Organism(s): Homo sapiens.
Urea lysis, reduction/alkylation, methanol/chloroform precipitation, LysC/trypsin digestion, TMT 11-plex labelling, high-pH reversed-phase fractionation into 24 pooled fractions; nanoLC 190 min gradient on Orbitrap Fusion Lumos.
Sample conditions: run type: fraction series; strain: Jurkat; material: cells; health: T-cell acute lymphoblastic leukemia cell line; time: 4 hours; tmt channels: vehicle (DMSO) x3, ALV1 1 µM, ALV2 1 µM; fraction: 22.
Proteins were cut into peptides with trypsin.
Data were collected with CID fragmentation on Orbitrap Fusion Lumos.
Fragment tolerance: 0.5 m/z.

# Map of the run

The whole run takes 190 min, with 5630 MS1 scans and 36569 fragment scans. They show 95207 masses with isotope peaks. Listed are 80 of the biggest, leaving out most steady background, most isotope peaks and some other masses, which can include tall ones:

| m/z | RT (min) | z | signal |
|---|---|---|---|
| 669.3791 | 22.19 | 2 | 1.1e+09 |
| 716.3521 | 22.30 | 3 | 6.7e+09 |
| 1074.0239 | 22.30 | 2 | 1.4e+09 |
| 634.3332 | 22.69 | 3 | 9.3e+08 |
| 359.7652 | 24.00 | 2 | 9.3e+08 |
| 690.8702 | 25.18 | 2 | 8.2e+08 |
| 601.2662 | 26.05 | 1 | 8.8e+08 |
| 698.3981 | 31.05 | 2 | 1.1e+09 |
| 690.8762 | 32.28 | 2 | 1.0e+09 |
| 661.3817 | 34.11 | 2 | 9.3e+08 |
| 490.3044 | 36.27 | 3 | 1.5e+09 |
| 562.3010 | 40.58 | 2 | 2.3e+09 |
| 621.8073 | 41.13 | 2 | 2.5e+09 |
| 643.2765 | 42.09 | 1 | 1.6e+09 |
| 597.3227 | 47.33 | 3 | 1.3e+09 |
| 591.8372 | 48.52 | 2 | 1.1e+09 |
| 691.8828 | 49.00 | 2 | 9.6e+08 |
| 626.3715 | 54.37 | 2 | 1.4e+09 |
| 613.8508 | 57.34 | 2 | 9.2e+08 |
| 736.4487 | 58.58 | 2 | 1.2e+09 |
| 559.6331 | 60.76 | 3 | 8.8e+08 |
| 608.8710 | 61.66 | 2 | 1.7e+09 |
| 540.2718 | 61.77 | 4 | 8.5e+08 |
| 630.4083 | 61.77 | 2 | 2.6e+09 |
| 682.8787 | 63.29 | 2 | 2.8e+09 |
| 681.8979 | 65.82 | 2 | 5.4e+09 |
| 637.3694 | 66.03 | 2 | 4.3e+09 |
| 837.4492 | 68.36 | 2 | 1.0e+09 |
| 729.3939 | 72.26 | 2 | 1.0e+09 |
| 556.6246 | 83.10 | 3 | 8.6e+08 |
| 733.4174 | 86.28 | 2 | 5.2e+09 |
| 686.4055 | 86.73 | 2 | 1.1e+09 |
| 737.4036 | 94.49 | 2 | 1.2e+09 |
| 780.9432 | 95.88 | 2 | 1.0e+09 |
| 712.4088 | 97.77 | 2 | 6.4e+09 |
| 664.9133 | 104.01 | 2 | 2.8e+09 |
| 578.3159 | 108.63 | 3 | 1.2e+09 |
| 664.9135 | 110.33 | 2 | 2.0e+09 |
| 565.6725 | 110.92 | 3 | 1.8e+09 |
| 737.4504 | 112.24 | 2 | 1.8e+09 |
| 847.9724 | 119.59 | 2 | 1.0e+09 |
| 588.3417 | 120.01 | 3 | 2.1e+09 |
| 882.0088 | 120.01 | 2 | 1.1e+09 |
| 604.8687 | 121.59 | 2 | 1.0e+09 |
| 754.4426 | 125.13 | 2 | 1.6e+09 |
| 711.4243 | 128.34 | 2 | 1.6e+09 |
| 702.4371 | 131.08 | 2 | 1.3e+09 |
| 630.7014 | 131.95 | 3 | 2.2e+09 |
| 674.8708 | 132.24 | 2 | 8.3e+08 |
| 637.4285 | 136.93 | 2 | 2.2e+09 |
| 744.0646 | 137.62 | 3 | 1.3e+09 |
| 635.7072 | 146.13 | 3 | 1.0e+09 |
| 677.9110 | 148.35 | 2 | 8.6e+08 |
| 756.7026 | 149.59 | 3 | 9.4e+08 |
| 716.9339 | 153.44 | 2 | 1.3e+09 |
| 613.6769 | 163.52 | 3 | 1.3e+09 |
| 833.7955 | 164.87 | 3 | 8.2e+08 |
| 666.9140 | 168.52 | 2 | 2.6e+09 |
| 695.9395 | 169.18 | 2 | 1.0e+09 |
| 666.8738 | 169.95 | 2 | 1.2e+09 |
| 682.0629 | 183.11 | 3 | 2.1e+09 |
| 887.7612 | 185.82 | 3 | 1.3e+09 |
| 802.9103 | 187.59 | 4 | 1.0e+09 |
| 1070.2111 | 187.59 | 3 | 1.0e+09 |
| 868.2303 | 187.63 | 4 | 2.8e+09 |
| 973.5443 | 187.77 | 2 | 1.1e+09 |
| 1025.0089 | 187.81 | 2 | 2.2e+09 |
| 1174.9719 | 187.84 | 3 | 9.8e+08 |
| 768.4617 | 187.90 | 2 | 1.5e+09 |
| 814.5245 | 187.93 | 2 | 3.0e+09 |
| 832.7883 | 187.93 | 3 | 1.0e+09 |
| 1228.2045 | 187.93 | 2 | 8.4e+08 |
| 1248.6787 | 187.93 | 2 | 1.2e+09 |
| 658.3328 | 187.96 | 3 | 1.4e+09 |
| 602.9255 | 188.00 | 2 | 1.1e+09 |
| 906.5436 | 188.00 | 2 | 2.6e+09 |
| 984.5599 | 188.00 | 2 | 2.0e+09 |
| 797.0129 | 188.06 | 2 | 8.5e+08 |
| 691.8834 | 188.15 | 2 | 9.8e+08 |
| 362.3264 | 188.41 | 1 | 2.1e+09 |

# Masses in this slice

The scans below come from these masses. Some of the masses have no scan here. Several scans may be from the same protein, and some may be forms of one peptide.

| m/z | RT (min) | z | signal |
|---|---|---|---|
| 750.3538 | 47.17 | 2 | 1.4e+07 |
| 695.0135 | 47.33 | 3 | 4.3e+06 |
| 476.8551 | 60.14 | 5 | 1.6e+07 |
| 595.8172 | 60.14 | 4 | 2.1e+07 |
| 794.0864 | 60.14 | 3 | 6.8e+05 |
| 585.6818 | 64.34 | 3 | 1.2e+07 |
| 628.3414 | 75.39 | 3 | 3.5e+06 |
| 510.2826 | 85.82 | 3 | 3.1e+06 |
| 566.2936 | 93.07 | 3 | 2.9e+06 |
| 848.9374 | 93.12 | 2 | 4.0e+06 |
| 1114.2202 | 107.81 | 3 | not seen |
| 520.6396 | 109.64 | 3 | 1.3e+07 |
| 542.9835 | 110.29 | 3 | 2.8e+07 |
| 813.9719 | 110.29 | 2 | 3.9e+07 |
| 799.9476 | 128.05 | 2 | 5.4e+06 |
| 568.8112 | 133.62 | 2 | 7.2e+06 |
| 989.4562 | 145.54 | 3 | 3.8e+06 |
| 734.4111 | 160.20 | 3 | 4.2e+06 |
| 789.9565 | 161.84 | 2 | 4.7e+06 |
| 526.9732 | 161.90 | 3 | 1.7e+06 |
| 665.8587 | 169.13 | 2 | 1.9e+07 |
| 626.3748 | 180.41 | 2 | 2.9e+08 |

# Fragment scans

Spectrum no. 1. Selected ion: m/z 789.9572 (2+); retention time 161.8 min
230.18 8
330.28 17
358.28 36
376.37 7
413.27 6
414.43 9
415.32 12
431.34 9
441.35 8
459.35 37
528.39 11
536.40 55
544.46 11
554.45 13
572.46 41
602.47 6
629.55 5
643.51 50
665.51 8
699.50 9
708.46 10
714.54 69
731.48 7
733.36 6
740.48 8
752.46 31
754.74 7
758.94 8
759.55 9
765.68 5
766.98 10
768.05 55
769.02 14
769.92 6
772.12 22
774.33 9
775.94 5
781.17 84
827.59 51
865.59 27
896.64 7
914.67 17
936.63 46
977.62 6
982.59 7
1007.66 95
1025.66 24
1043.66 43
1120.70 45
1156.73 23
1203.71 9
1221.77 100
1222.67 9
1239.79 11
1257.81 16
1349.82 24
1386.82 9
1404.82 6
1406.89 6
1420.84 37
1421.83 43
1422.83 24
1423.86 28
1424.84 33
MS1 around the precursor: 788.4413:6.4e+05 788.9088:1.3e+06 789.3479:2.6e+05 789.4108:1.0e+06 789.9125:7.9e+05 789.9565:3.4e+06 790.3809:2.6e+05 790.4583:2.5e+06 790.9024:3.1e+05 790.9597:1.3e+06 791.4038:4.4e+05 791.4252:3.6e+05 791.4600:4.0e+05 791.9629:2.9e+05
Proposed peptide: (+229.16)-QTIAAISELTFR - 0.99
Source protein: Centromere protein S (CENPS, Q8N2Z9)
Fragment matches:
330.28: a1
358.28: b1
431.34: a2
441.35: b2-H2O
459.35: b2
536.40: y4
544.46: a3
554.45: b3-H2O
572.46: b3
602.47: y11-H2O²⁺
643.51: b4
665.51: y5
714.54: b5
752.46: y6
781.17: precursor-H2O²⁺
827.59: b6
865.59: y7
896.64: b7-H2O
914.67: b7
936.63: y8
1007.66: y9
1025.66: b8-H2O
1043.66: b8
1120.70: y10
1156.73: b9
1203.71: y11-H2O
1221.77: y11
1222.67: y11 13C
1239.79: b10-H2O
1257.81: b10
1386.82: b11-H2O
1404.82: b11

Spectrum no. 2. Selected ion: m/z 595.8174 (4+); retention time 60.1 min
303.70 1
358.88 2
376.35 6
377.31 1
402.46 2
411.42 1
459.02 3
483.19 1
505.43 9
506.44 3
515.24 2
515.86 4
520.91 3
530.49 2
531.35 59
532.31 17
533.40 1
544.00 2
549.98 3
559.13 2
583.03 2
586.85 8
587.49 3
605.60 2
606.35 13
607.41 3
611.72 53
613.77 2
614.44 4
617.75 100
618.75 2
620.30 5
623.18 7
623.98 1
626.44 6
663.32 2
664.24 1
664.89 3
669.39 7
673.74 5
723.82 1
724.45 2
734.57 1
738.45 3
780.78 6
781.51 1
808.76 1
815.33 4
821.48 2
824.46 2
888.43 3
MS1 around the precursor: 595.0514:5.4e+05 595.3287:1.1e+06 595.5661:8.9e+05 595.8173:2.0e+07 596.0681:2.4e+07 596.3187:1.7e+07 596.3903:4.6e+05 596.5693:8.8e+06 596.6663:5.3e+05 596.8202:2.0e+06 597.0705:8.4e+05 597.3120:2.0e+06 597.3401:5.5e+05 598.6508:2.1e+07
Proposed peptide: (+229.16)-DADPHFHHFLLSQTEK(+229.16) - 0.99
Source protein: Cytokine-like nuclear factor N-PAC (GLYR1, Q49A26)
Fragment matches:
376.35: y1
377.31: y1 13C
505.43: y2
506.44: y2 13C
531.35: b3
532.31: b3 13C
606.35: y3
607.41: y3 13C
617.75: y13³⁺

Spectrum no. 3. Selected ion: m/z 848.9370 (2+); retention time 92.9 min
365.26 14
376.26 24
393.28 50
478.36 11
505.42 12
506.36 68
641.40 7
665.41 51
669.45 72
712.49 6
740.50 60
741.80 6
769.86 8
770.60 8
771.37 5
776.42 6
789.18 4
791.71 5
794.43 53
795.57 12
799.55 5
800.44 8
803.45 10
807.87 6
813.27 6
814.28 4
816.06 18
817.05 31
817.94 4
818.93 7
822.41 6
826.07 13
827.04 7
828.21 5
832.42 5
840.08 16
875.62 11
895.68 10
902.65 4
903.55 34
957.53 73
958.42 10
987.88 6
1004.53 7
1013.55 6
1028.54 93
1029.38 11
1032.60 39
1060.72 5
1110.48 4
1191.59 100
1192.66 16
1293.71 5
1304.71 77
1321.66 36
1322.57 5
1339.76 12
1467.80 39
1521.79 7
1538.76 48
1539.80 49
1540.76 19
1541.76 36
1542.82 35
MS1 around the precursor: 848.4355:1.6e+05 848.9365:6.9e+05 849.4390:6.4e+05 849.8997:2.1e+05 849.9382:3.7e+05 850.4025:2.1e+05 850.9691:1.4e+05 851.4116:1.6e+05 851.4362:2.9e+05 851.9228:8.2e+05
Proposed peptide: (+229.16)-YLYAYEC(+57.02)EK(+229.16) - 0.99
Source protein: AT-rich interactive domain-containing protein 3B (ARID3B, Q8IVW6)
Fragment matches:
365.26: a1
376.26: y1
393.28: b1
478.36: a2
505.42: y2
506.36: b2
641.40: a3
665.41: y3
669.45: b3
712.49: a4
740.50: b4
776.42: y4-H2O
794.43: y4
795.57: y4 13C
840.08: precursor-H2O²⁺
875.62: a5
903.55: b5
957.53: y5
958.42: y5 13C
1004.53: a6
1028.54: y6
1029.38: y6 13C
1032.60: b6
1191.59: y7
1192.66: b7
1293.71: a8
1304.71: y8
1321.66: b8
1322.57: b8 13C

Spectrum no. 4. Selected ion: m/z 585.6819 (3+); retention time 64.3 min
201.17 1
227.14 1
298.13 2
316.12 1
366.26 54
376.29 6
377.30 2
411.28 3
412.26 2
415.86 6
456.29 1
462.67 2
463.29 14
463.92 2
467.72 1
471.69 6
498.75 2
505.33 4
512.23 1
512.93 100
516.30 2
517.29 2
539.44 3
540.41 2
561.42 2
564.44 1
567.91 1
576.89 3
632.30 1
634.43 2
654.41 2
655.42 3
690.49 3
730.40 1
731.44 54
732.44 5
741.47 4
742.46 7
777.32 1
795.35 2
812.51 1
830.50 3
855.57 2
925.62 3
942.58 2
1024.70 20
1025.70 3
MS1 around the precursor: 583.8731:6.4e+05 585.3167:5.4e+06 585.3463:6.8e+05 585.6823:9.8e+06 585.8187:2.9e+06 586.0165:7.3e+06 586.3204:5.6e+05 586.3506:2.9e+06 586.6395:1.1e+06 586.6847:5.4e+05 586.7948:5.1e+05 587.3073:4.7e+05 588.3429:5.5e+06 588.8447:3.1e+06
Proposed peptide: K(+229.16)LDPEIVPEEK(+229.16) - 0.90; or (+229.16)-KLDPEIVPEEK(+229.16) - 0.05
Source protein: mRNA cap guanine-N(7) methyltransferase (RNMT, O43148)
Fragment matches for the first candidate:
366.26: y4²⁺
376.29: y1
377.30: y1 13C
415.86: y5²⁺
463.29: b6²⁺ or y6-H2O²⁺
505.33: y2
512.93: b7²⁺
634.43: y3
731.44: y4
732.44: y4 13C
830.50: y5
925.62: b6
1024.70: b7
1025.70: b7 13C

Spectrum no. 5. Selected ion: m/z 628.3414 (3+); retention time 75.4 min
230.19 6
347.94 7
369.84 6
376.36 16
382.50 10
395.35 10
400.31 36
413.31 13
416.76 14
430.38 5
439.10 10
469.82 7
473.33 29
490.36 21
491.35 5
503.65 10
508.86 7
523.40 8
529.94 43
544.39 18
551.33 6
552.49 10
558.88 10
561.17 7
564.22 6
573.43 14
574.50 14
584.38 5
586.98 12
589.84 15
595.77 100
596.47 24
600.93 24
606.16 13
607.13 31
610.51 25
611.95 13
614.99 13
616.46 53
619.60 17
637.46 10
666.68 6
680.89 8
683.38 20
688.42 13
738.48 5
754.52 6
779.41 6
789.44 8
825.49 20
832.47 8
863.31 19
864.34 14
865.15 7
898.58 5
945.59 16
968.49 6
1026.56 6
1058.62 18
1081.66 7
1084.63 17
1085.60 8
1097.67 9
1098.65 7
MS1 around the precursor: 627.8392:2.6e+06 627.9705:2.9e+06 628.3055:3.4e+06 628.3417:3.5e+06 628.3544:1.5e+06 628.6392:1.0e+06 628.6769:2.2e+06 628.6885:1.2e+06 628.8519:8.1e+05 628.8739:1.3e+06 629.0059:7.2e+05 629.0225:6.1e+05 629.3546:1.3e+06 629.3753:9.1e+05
Proposed peptide: (+229.16)-QSC(+57.02)NILISTM(+15.99)NK(+229.16) - 0.99
Source protein: Dynactin subunit 1 (DCTN1, Q14203)
Fragment matches:
369.84: y4²⁺
376.36: y1
413.31: y5²⁺
469.82: y6²⁺
473.33: b6²⁺ or y2-NH3
490.36: y2
491.35: y2 13C
529.94: b7²⁺
573.43: b8²⁺
614.99: b9-H2O²⁺
637.46: y3
688.42: b10-H2O²⁺
738.48: y4
825.49: y5
832.47: b5
945.59: b6
1058.62: b7

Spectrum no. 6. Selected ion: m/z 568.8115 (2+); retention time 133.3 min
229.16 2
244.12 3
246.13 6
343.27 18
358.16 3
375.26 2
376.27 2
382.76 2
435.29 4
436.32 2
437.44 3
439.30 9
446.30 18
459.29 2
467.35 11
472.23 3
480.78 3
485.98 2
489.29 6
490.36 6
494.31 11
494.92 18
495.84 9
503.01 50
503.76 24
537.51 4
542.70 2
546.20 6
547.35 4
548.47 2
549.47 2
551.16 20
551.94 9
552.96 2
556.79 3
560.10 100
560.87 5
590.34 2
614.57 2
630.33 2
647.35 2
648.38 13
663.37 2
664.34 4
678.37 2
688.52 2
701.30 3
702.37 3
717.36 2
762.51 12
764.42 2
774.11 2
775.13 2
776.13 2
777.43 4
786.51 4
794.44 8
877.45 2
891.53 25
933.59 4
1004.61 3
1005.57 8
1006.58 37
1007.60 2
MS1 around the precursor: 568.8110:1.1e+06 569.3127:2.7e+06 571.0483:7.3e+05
Proposed peptide: (+229.16)-IFGTNENL - 0.99
Source protein: Small integral membrane protein 27 (SMIM27, A0A1B0GUW7)
Fragment matches:
246.13: y2
343.27: b1
358.16: y3-NH3
375.26: y3
489.29: y4
490.36: b2
547.35: b3
560.10: precursor-H2O²⁺
590.34: y5
647.35: y6
648.38: b4
762.51: b5
777.43: y7-NH3
794.44: y7
891.53: b6
1005.57: b7

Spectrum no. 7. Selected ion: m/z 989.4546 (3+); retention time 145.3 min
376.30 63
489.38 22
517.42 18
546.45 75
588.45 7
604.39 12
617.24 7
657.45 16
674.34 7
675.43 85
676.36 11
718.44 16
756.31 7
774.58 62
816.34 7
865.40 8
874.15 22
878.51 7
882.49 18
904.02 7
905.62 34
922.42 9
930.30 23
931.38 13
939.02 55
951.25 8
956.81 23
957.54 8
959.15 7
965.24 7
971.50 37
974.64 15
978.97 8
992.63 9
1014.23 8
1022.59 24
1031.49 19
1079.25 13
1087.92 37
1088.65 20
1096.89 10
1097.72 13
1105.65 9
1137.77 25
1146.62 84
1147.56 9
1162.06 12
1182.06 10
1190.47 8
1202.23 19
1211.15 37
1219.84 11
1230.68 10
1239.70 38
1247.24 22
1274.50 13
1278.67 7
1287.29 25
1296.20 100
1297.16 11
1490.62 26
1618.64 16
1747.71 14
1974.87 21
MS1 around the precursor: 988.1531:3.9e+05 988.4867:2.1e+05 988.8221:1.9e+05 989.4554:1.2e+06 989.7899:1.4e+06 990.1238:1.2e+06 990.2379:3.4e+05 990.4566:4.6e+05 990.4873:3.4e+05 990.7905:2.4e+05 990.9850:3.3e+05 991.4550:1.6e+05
Proposed peptide: (+229.16)-SSLSNC(+57.02)NS(+79.97)DSEQENISMVEGLK(+229.16) - 0.65; or (+229.16)-SSLSNC(+57.02)NSDS(+79.97)EQENISMVEGLK(+229.16) - 0.25
Source protein: SHC SH2 domain-binding protein 1 (SHCBP1, Q8NEM2)
Fragment matches for the first candidate:
376.30: y1
489.38: y2
517.42: b3
546.45: y3
604.39: b4
657.45: y4-H2O
675.43: y4
676.36: y4 13C
718.44: b5
774.58: y5
865.40: b13-H2O²⁺
878.51: b6
882.49: b14-H3PO4²⁺
905.62: y6
922.42: b14-H2O²⁺
939.02: b15-H3PO4²⁺ or y15-H3PO4²⁺
956.81: precursor-H3PO4³⁺
974.64: y7-H2O
978.97: b15-H2O²⁺ or y15-H2O²⁺
992.63: y7
1022.59: b16-H2O²⁺
1031.49: b16²⁺
1087.92: b17-H2O²⁺
1088.65: y8-NH3
1096.89: b17²⁺
1097.72: b18-H3PO4²⁺
1105.65: y8
1137.77: b18-H2O²⁺
1146.62: b18²⁺
1162.06: b19-H3PO4²⁺
1182.06: y18²⁺
1190.47: b20-H3PO4²⁺
1202.23: b19-H2O²⁺
1211.15: b19²⁺
1219.84: y9
1230.68: b20-H2O²⁺
1239.70: b20²⁺
1247.24: b21-H3PO4²⁺
1274.50: b9
1287.29: b21-H2O²⁺
1296.20: b21²⁺
1490.62: b11
1618.64: b12
1747.71: b13
1974.87: b15 or y15

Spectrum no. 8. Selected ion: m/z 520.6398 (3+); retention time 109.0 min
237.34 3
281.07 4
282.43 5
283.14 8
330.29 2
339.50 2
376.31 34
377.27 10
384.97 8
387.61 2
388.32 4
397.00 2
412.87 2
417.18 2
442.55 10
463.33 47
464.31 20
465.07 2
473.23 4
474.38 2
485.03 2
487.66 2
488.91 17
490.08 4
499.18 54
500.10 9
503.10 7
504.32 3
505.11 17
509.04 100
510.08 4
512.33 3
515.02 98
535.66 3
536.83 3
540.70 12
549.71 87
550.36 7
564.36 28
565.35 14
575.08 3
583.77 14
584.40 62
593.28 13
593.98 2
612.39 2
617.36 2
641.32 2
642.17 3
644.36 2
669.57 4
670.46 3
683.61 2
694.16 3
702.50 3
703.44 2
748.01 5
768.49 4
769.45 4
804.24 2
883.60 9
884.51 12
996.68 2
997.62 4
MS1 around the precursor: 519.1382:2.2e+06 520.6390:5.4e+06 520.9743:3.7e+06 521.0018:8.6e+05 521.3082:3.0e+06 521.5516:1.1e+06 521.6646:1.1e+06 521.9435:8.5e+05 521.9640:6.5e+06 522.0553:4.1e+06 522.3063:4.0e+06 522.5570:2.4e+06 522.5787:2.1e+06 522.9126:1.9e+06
Proposed peptide: (+229.16)-PGDLGVDLTSK(+229.16) - 0.90
Fragment matches:
376.31: y1
377.27: y1 13C
442.55: b7²⁺
463.33: y2
464.31: y2 13C
499.18: b8²⁺ or b3
515.02: precursor-H2O³⁺
549.71: b9²⁺
564.36: y3
583.77: b10-H2O²⁺
593.28: b10²⁺
612.39: b4
617.36: y10²⁺
768.49: b6
883.60: b7
996.68: b8

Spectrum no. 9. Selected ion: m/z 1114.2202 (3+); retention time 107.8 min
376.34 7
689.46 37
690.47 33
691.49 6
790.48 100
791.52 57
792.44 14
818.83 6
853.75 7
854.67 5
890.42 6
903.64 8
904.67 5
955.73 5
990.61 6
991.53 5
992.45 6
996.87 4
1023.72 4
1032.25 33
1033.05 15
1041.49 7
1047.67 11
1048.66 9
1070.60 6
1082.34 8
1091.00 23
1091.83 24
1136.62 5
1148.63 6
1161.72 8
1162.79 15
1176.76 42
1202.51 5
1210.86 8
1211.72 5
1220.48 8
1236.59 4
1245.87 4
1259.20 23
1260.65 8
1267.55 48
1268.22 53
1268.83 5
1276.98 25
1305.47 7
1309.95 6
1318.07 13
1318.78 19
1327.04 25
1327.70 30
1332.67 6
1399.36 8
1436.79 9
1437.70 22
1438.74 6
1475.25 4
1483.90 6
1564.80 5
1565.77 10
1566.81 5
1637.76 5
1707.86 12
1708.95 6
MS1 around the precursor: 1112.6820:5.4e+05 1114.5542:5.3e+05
Proposed peptide: (+229.16)-IC(+57.02)EEETGSTSIQAADSTAVNGSITPTDK(+229.16) - 0.99
Source protein: Cytokine-like nuclear factor N-PAC (GLYR1, Q49A26)
Fragment matches:
376.34: y1
689.46: y4
790.48: y5
791.52: y5 13C
853.75: y15²⁺
890.42: b5
903.64: y6
904.67: y6 13C
990.61: y7
1032.25: b18-H2O²⁺
1047.67: y8
1048.66: y8 13C
1091.00: b19²⁺
1161.72: y9
1210.86: b22-H2O²⁺
1236.59: b9
1260.65: y10
1267.55: b23-H2O²⁺
1327.04: b24²⁺
1436.79: b11
1564.80: b12

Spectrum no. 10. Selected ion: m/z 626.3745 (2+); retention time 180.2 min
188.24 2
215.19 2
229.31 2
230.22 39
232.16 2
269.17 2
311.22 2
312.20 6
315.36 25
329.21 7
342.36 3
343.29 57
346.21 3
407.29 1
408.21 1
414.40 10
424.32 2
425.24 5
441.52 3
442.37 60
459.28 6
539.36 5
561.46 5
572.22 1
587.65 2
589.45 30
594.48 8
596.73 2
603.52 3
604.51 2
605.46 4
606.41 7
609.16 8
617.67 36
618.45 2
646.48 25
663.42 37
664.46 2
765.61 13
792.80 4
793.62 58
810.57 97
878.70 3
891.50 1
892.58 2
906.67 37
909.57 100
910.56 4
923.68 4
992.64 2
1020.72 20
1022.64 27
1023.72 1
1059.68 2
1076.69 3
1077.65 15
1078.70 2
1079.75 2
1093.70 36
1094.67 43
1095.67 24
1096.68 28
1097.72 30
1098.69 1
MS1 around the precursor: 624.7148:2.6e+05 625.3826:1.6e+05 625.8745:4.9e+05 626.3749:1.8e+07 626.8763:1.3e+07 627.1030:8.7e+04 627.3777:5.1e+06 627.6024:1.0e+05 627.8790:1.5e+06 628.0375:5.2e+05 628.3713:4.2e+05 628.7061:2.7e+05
Proposed peptide: (+229.16)-LVFGFLNGR - 0.99
Source protein: Purine nucleoside phosphorylase (PNP, P00491)
Fragment matches:
230.22: y4²⁺
232.16: y2
315.36: a1
329.21: y3-NH3
343.29: b1
346.21: y3
414.40: a2
442.37: b2
459.28: y4
561.46: a3
589.45: b3
606.41: y5
617.67: precursor-H2O²⁺
646.48: b4
663.42: y6
664.46: y6 13C
765.61: a5
793.62: b5
810.57: y7
878.70: a6
892.58: y8-NH3
906.67: b6
909.57: y8
910.56: y8 13C
1020.72: b7
1059.68: b8-H2O
1077.65: b8
1078.70: b8 13C

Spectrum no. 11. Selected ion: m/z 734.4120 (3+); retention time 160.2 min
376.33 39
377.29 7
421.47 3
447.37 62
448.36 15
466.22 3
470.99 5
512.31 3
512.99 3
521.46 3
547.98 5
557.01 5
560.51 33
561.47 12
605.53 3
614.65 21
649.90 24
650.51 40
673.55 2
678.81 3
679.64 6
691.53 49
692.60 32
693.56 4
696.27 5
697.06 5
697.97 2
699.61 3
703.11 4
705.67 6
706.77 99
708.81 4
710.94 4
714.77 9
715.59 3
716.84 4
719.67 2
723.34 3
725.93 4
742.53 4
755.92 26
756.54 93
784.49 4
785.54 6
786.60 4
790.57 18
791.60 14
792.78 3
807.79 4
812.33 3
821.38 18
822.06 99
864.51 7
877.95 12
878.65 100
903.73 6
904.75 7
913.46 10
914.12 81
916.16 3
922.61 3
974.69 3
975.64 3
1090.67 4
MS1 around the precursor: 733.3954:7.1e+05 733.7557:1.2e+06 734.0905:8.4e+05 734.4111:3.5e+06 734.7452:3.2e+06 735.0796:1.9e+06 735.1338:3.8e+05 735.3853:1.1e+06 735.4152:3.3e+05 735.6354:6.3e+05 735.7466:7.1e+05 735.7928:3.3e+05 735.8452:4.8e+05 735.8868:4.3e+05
Proposed peptide: (+229.16)-LSGC(+57.02)HGVTADALVMLAK(+229.16) - 0.99
Source protein: F-box/LRR-repeat protein 6 (FBXL6, Q8N531)
Fragment matches:
376.33: y1
377.29: y1 13C
447.37: y2
448.36: y2 13C
521.46: b8²⁺
557.01: b9²⁺
560.51: y3
561.47: y3 13C
614.65: b10²⁺ or y16-H2O³⁺
649.90: b11²⁺
691.53: y4
706.77: b12²⁺
755.92: b13²⁺
784.49: b5
790.57: y5
821.38: b14²⁺
903.73: y6
913.46: b16²⁺
974.69: y7

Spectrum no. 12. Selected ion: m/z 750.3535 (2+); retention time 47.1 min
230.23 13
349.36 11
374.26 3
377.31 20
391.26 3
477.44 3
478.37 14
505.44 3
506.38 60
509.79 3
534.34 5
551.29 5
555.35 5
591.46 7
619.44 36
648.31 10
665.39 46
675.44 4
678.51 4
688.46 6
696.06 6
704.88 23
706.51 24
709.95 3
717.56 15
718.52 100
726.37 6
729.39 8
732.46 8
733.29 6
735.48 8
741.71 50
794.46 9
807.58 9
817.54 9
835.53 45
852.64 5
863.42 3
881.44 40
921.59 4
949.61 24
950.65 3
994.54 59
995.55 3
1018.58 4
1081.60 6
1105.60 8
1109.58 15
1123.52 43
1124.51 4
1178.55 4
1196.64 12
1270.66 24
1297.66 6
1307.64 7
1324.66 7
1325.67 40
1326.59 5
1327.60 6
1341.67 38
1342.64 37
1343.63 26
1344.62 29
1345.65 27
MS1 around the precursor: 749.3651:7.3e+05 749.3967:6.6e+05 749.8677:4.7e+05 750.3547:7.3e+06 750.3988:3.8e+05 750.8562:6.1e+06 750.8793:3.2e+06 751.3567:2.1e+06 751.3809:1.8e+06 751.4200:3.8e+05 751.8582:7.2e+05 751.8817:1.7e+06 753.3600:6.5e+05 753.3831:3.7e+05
Proposed peptide: (+229.16)-FELSENC(+57.02)SER - 0.99
Source protein: Dynactin subunit 1 (DCTN1, Q14203)
Fragment matches:
349.36: a1
374.26: y3-NH3
377.31: b1
391.26: y3
478.37: a2
506.38: b2
534.34: y4-NH3
551.29: y4
591.46: a3
619.44: b3
648.31: y5-NH3
665.39: y5
678.51: a4
688.46: b4-H2O
706.51: b4
741.71: precursor-H2O²⁺
794.46: y6
807.58: a5
817.54: b5-H2O
835.53: b5
863.42: y7-H2O
881.44: y7
921.59: a6
949.61: b6
950.65: b6 13C
994.54: y8
995.55: y8 13C
1081.60: a7
1105.60: y9-H2O
1109.58: b7
1123.52: y9
1124.51: y9 13C
1178.55: b8-H2O
1196.64: b8
1297.66: a9
1307.64: b9-H2O
1325.67: b9
1326.59: b9 13C

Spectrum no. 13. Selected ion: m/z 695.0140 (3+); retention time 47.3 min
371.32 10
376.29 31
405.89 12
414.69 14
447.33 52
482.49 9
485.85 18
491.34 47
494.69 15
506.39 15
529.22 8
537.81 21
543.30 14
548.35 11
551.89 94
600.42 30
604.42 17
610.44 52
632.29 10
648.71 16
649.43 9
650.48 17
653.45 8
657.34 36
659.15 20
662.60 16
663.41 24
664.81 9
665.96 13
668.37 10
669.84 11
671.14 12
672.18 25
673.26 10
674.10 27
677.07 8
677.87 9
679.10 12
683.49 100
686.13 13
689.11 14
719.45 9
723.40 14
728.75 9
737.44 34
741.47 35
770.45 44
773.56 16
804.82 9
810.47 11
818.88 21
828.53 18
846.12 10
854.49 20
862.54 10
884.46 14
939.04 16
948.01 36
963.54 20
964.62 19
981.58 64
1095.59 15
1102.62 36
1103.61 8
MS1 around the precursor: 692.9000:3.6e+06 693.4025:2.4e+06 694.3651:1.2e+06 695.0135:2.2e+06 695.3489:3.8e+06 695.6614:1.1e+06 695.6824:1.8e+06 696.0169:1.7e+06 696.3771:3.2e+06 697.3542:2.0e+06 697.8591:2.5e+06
Proposed peptide: (+229.16)-FINHSC(+57.02)NPNC(+57.02)YAK(+229.16) - 0.99
Source protein: Histone-lysine N-methyltransferase SETD1B (SETD1B, Q9UPS6)
Fragment matches:
371.32: b4²⁺
376.29: y1
447.33: y2
491.34: y6²⁺
548.35: y7²⁺
551.89: b7²⁺
600.42: b8²⁺
604.42: b3
610.44: y3
657.34: b9²⁺
672.18: y9²⁺
689.11: precursor-H2O³⁺
737.44: b10²⁺
741.47: b4
770.45: y4
818.88: b11²⁺
828.53: b5
884.46: y5
981.58: y6
1095.59: y7
1102.62: b7
1103.61: b7 13C

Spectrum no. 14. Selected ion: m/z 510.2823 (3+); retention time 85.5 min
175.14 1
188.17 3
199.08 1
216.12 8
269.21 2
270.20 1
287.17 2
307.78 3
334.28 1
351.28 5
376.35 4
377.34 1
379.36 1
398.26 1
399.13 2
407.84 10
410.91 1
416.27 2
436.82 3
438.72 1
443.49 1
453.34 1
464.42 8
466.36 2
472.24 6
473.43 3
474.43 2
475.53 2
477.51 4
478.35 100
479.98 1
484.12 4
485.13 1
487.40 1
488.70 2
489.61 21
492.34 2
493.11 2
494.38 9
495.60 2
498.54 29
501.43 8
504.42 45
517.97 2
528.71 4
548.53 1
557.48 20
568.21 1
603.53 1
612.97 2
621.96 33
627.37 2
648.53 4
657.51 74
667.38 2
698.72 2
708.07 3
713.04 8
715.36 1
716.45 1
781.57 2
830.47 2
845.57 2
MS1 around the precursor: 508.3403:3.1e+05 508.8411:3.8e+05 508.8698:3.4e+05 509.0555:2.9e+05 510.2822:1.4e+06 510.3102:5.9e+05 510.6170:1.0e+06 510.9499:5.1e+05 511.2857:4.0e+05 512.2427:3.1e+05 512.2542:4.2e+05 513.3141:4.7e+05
Proposed peptide: NTAEWLLSHTK(+229.16) - 0.99
Source protein: Purine nucleoside phosphorylase (PNP, P00491)
Fragment matches:
188.17: a2
216.12: b2
307.78: y3²⁺
351.28: y4²⁺
376.35: y1
377.34: y1 13C
407.84: y5²⁺
416.27: b4
464.42: y6²⁺
477.51: y2
504.42: precursor-H2O³⁺
557.48: y7²⁺
621.96: y8²⁺
657.51: y9²⁺
708.07: y10²⁺

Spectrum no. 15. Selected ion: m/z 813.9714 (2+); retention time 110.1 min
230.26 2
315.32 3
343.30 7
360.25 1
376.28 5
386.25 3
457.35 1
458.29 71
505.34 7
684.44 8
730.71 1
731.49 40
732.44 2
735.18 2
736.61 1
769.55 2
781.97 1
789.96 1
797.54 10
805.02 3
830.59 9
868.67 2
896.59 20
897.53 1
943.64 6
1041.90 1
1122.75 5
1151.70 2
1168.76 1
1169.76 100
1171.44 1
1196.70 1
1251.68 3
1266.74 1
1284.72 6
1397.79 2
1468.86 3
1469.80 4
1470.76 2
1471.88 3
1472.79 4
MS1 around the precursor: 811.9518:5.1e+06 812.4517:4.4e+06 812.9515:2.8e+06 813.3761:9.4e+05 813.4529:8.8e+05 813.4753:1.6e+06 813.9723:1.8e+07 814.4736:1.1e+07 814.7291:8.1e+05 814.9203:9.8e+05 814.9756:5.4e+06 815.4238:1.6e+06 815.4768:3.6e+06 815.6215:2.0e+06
Against scan 4, the neutral mass is about 128.10 Da lighter. Shared peaks include that scan's y1, y2, y4 and y5. Shifted by that mass: that scan's b6 to 797.54 (b5 here), b7 to 896.59 (b6 here).
Proposed peptide: (+229.16)-LDPEIVPEEK(+229.16) - 0.99
Source protein: mRNA cap guanine-N(7) methyltransferase (RNMT, O43148)
Fragment matches:
315.32: a1
343.30: b1
376.28: y1
458.29: b2
505.34: y2
684.44: b4
731.49: y4
732.44: y4 13C
797.54: b5
805.02: precursor-H2O²⁺
830.59: y5
896.59: b6
897.53: b6 13C
943.64: y6
1122.75: b8
1151.70: y8-H2O
1169.76: y8
1251.68: b9
1266.74: y9-H2O
1284.72: y9

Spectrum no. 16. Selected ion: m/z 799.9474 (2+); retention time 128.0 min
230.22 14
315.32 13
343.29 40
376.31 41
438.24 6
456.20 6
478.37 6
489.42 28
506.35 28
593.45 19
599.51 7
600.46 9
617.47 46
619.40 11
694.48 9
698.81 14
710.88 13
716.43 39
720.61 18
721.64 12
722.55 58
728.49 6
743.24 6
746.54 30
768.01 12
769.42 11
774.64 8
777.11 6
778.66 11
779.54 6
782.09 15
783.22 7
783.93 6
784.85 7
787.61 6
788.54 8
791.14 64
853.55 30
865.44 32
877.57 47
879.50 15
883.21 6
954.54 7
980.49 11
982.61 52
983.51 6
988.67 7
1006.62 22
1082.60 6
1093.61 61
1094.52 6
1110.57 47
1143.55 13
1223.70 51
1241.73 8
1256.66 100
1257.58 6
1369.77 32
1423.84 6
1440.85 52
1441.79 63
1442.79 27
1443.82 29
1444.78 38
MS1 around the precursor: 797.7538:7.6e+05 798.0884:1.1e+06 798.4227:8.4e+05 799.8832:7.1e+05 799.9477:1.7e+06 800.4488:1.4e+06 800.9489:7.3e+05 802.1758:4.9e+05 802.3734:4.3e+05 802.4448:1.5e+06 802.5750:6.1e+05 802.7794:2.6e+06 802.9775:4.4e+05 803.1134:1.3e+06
Proposed peptide: (+229.16)-LYSEMEQLK(+229.16) - 0.99
Source protein: SHC SH2 domain-binding protein 1 (SHCBP1, Q8NEM2)
Fragment matches:
315.32: a1
343.29: b1
376.31: y1
478.37: a2
489.42: y2
506.35: b2
593.45: b3
599.51: y3-H2O
600.46: y3-NH3
617.47: y3
694.48: a4
722.55: b4
728.49: y4-H2O
746.54: y4
791.14: precursor-H2O²⁺
853.55: b5
877.57: y5
954.54: a6
982.61: b6
983.51: b6 13C
988.67: y6-H2O
1006.62: y6
1082.60: a7
1093.61: y7
1094.52: y7 13C
1110.57: b7
1223.70: b8
1256.66: y8
1257.58: y8 13C

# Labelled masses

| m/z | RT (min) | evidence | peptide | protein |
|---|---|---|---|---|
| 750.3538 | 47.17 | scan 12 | (+229.16)-FELSENC(+57.02)SER | DCTN1 |
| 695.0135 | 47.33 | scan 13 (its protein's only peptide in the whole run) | (+229.16)-FINHSC(+57.02)NPNC(+57.02)YAK(+229.16) | SETD1B (rests on one peptide) |
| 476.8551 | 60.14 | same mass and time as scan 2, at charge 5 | (+229.16)-DADPHFHHFLLSQTEK(+229.16) | GLYR1 |
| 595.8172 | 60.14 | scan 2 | (+229.16)-DADPHFHHFLLSQTEK(+229.16) | GLYR1 |
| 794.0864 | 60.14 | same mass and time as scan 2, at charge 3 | (+229.16)-DADPHFHHFLLSQTEK(+229.16) | GLYR1 |
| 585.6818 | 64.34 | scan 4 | K(+229.16)LDPEIVPEEK(+229.16) (site uncertain) | RNMT |
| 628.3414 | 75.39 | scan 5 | (+229.16)-QSC(+57.02)NILISTM(+15.99)NK(+229.16) | DCTN1 |
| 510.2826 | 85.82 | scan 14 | NTAEWLLSHTK(+229.16) | PNP |
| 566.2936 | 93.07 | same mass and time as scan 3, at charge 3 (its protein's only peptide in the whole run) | (+229.16)-YLYAYEC(+57.02)EK(+229.16) | ARID3B (rests on one peptide) |
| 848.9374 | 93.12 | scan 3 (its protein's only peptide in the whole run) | (+229.16)-YLYAYEC(+57.02)EK(+229.16) | ARID3B (rests on one peptide) |
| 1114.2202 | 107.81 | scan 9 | (+229.16)-IC(+57.02)EEETGSTSIQAADSTAVNGSITPTDK(+229.16) | GLYR1 |
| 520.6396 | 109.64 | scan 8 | (+229.16)-PGDLGVDLTSK(+229.16) | - |
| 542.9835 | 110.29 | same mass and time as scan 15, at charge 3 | (+229.16)-LDPEIVPEEK(+229.16) | RNMT |
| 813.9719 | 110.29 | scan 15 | (+229.16)-LDPEIVPEEK(+229.16) | RNMT |
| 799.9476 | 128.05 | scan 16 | (+229.16)-LYSEMEQLK(+229.16) | SHCBP1 |
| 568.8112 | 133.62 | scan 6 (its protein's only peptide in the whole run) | (+229.16)-IFGTNENL | SMIM27 (rests on one peptide) |
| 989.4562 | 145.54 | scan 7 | (+229.16)-SSLSNC(+57.02)NS(+79.97)DSEQENISMVEGLK(+229.16) (site uncertain) | SHCBP1 |
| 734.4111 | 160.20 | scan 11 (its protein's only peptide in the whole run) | (+229.16)-LSGC(+57.02)HGVTADALVMLAK(+229.16) | FBXL6 (rests on one peptide) |
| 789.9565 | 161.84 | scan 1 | (+229.16)-QTIAAISELTFR | CENPS |
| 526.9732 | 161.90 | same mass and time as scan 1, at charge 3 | (+229.16)-QTIAAISELTFR | CENPS |
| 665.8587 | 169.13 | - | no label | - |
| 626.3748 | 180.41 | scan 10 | (+229.16)-LVFGFLNGR | PNP |

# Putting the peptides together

- Scans 2 and 9: 2 peptides of Cytokine-like nuclear factor N-PAC (GLYR1, Q49A26). These scans cover residues 212-227 and 241-268 of its 553 residues.
- Scans 4 and 15: 2 peptides of mRNA cap guanine-N(7) methyltransferase (RNMT, O43148). These scans cover residues 83-93 of its 476 residues.
- Scans 5 and 12: 2 peptides of Dynactin subunit 1 (DCTN1, Q14203). These scans cover residues 630-639 and 891-902 of its 1278 residues.
- Scans 7 and 16: 2 peptides of SHC SH2 domain-binding protein 1 (SHCBP1, Q8NEM2). These scans cover residues 266-296 of its 672 residues.
- Scans 10 and 14: 2 peptides of Purine nucleoside phosphorylase (PNP, P00491). These scans cover residues 12-22 and 68-76 of its 289 residues.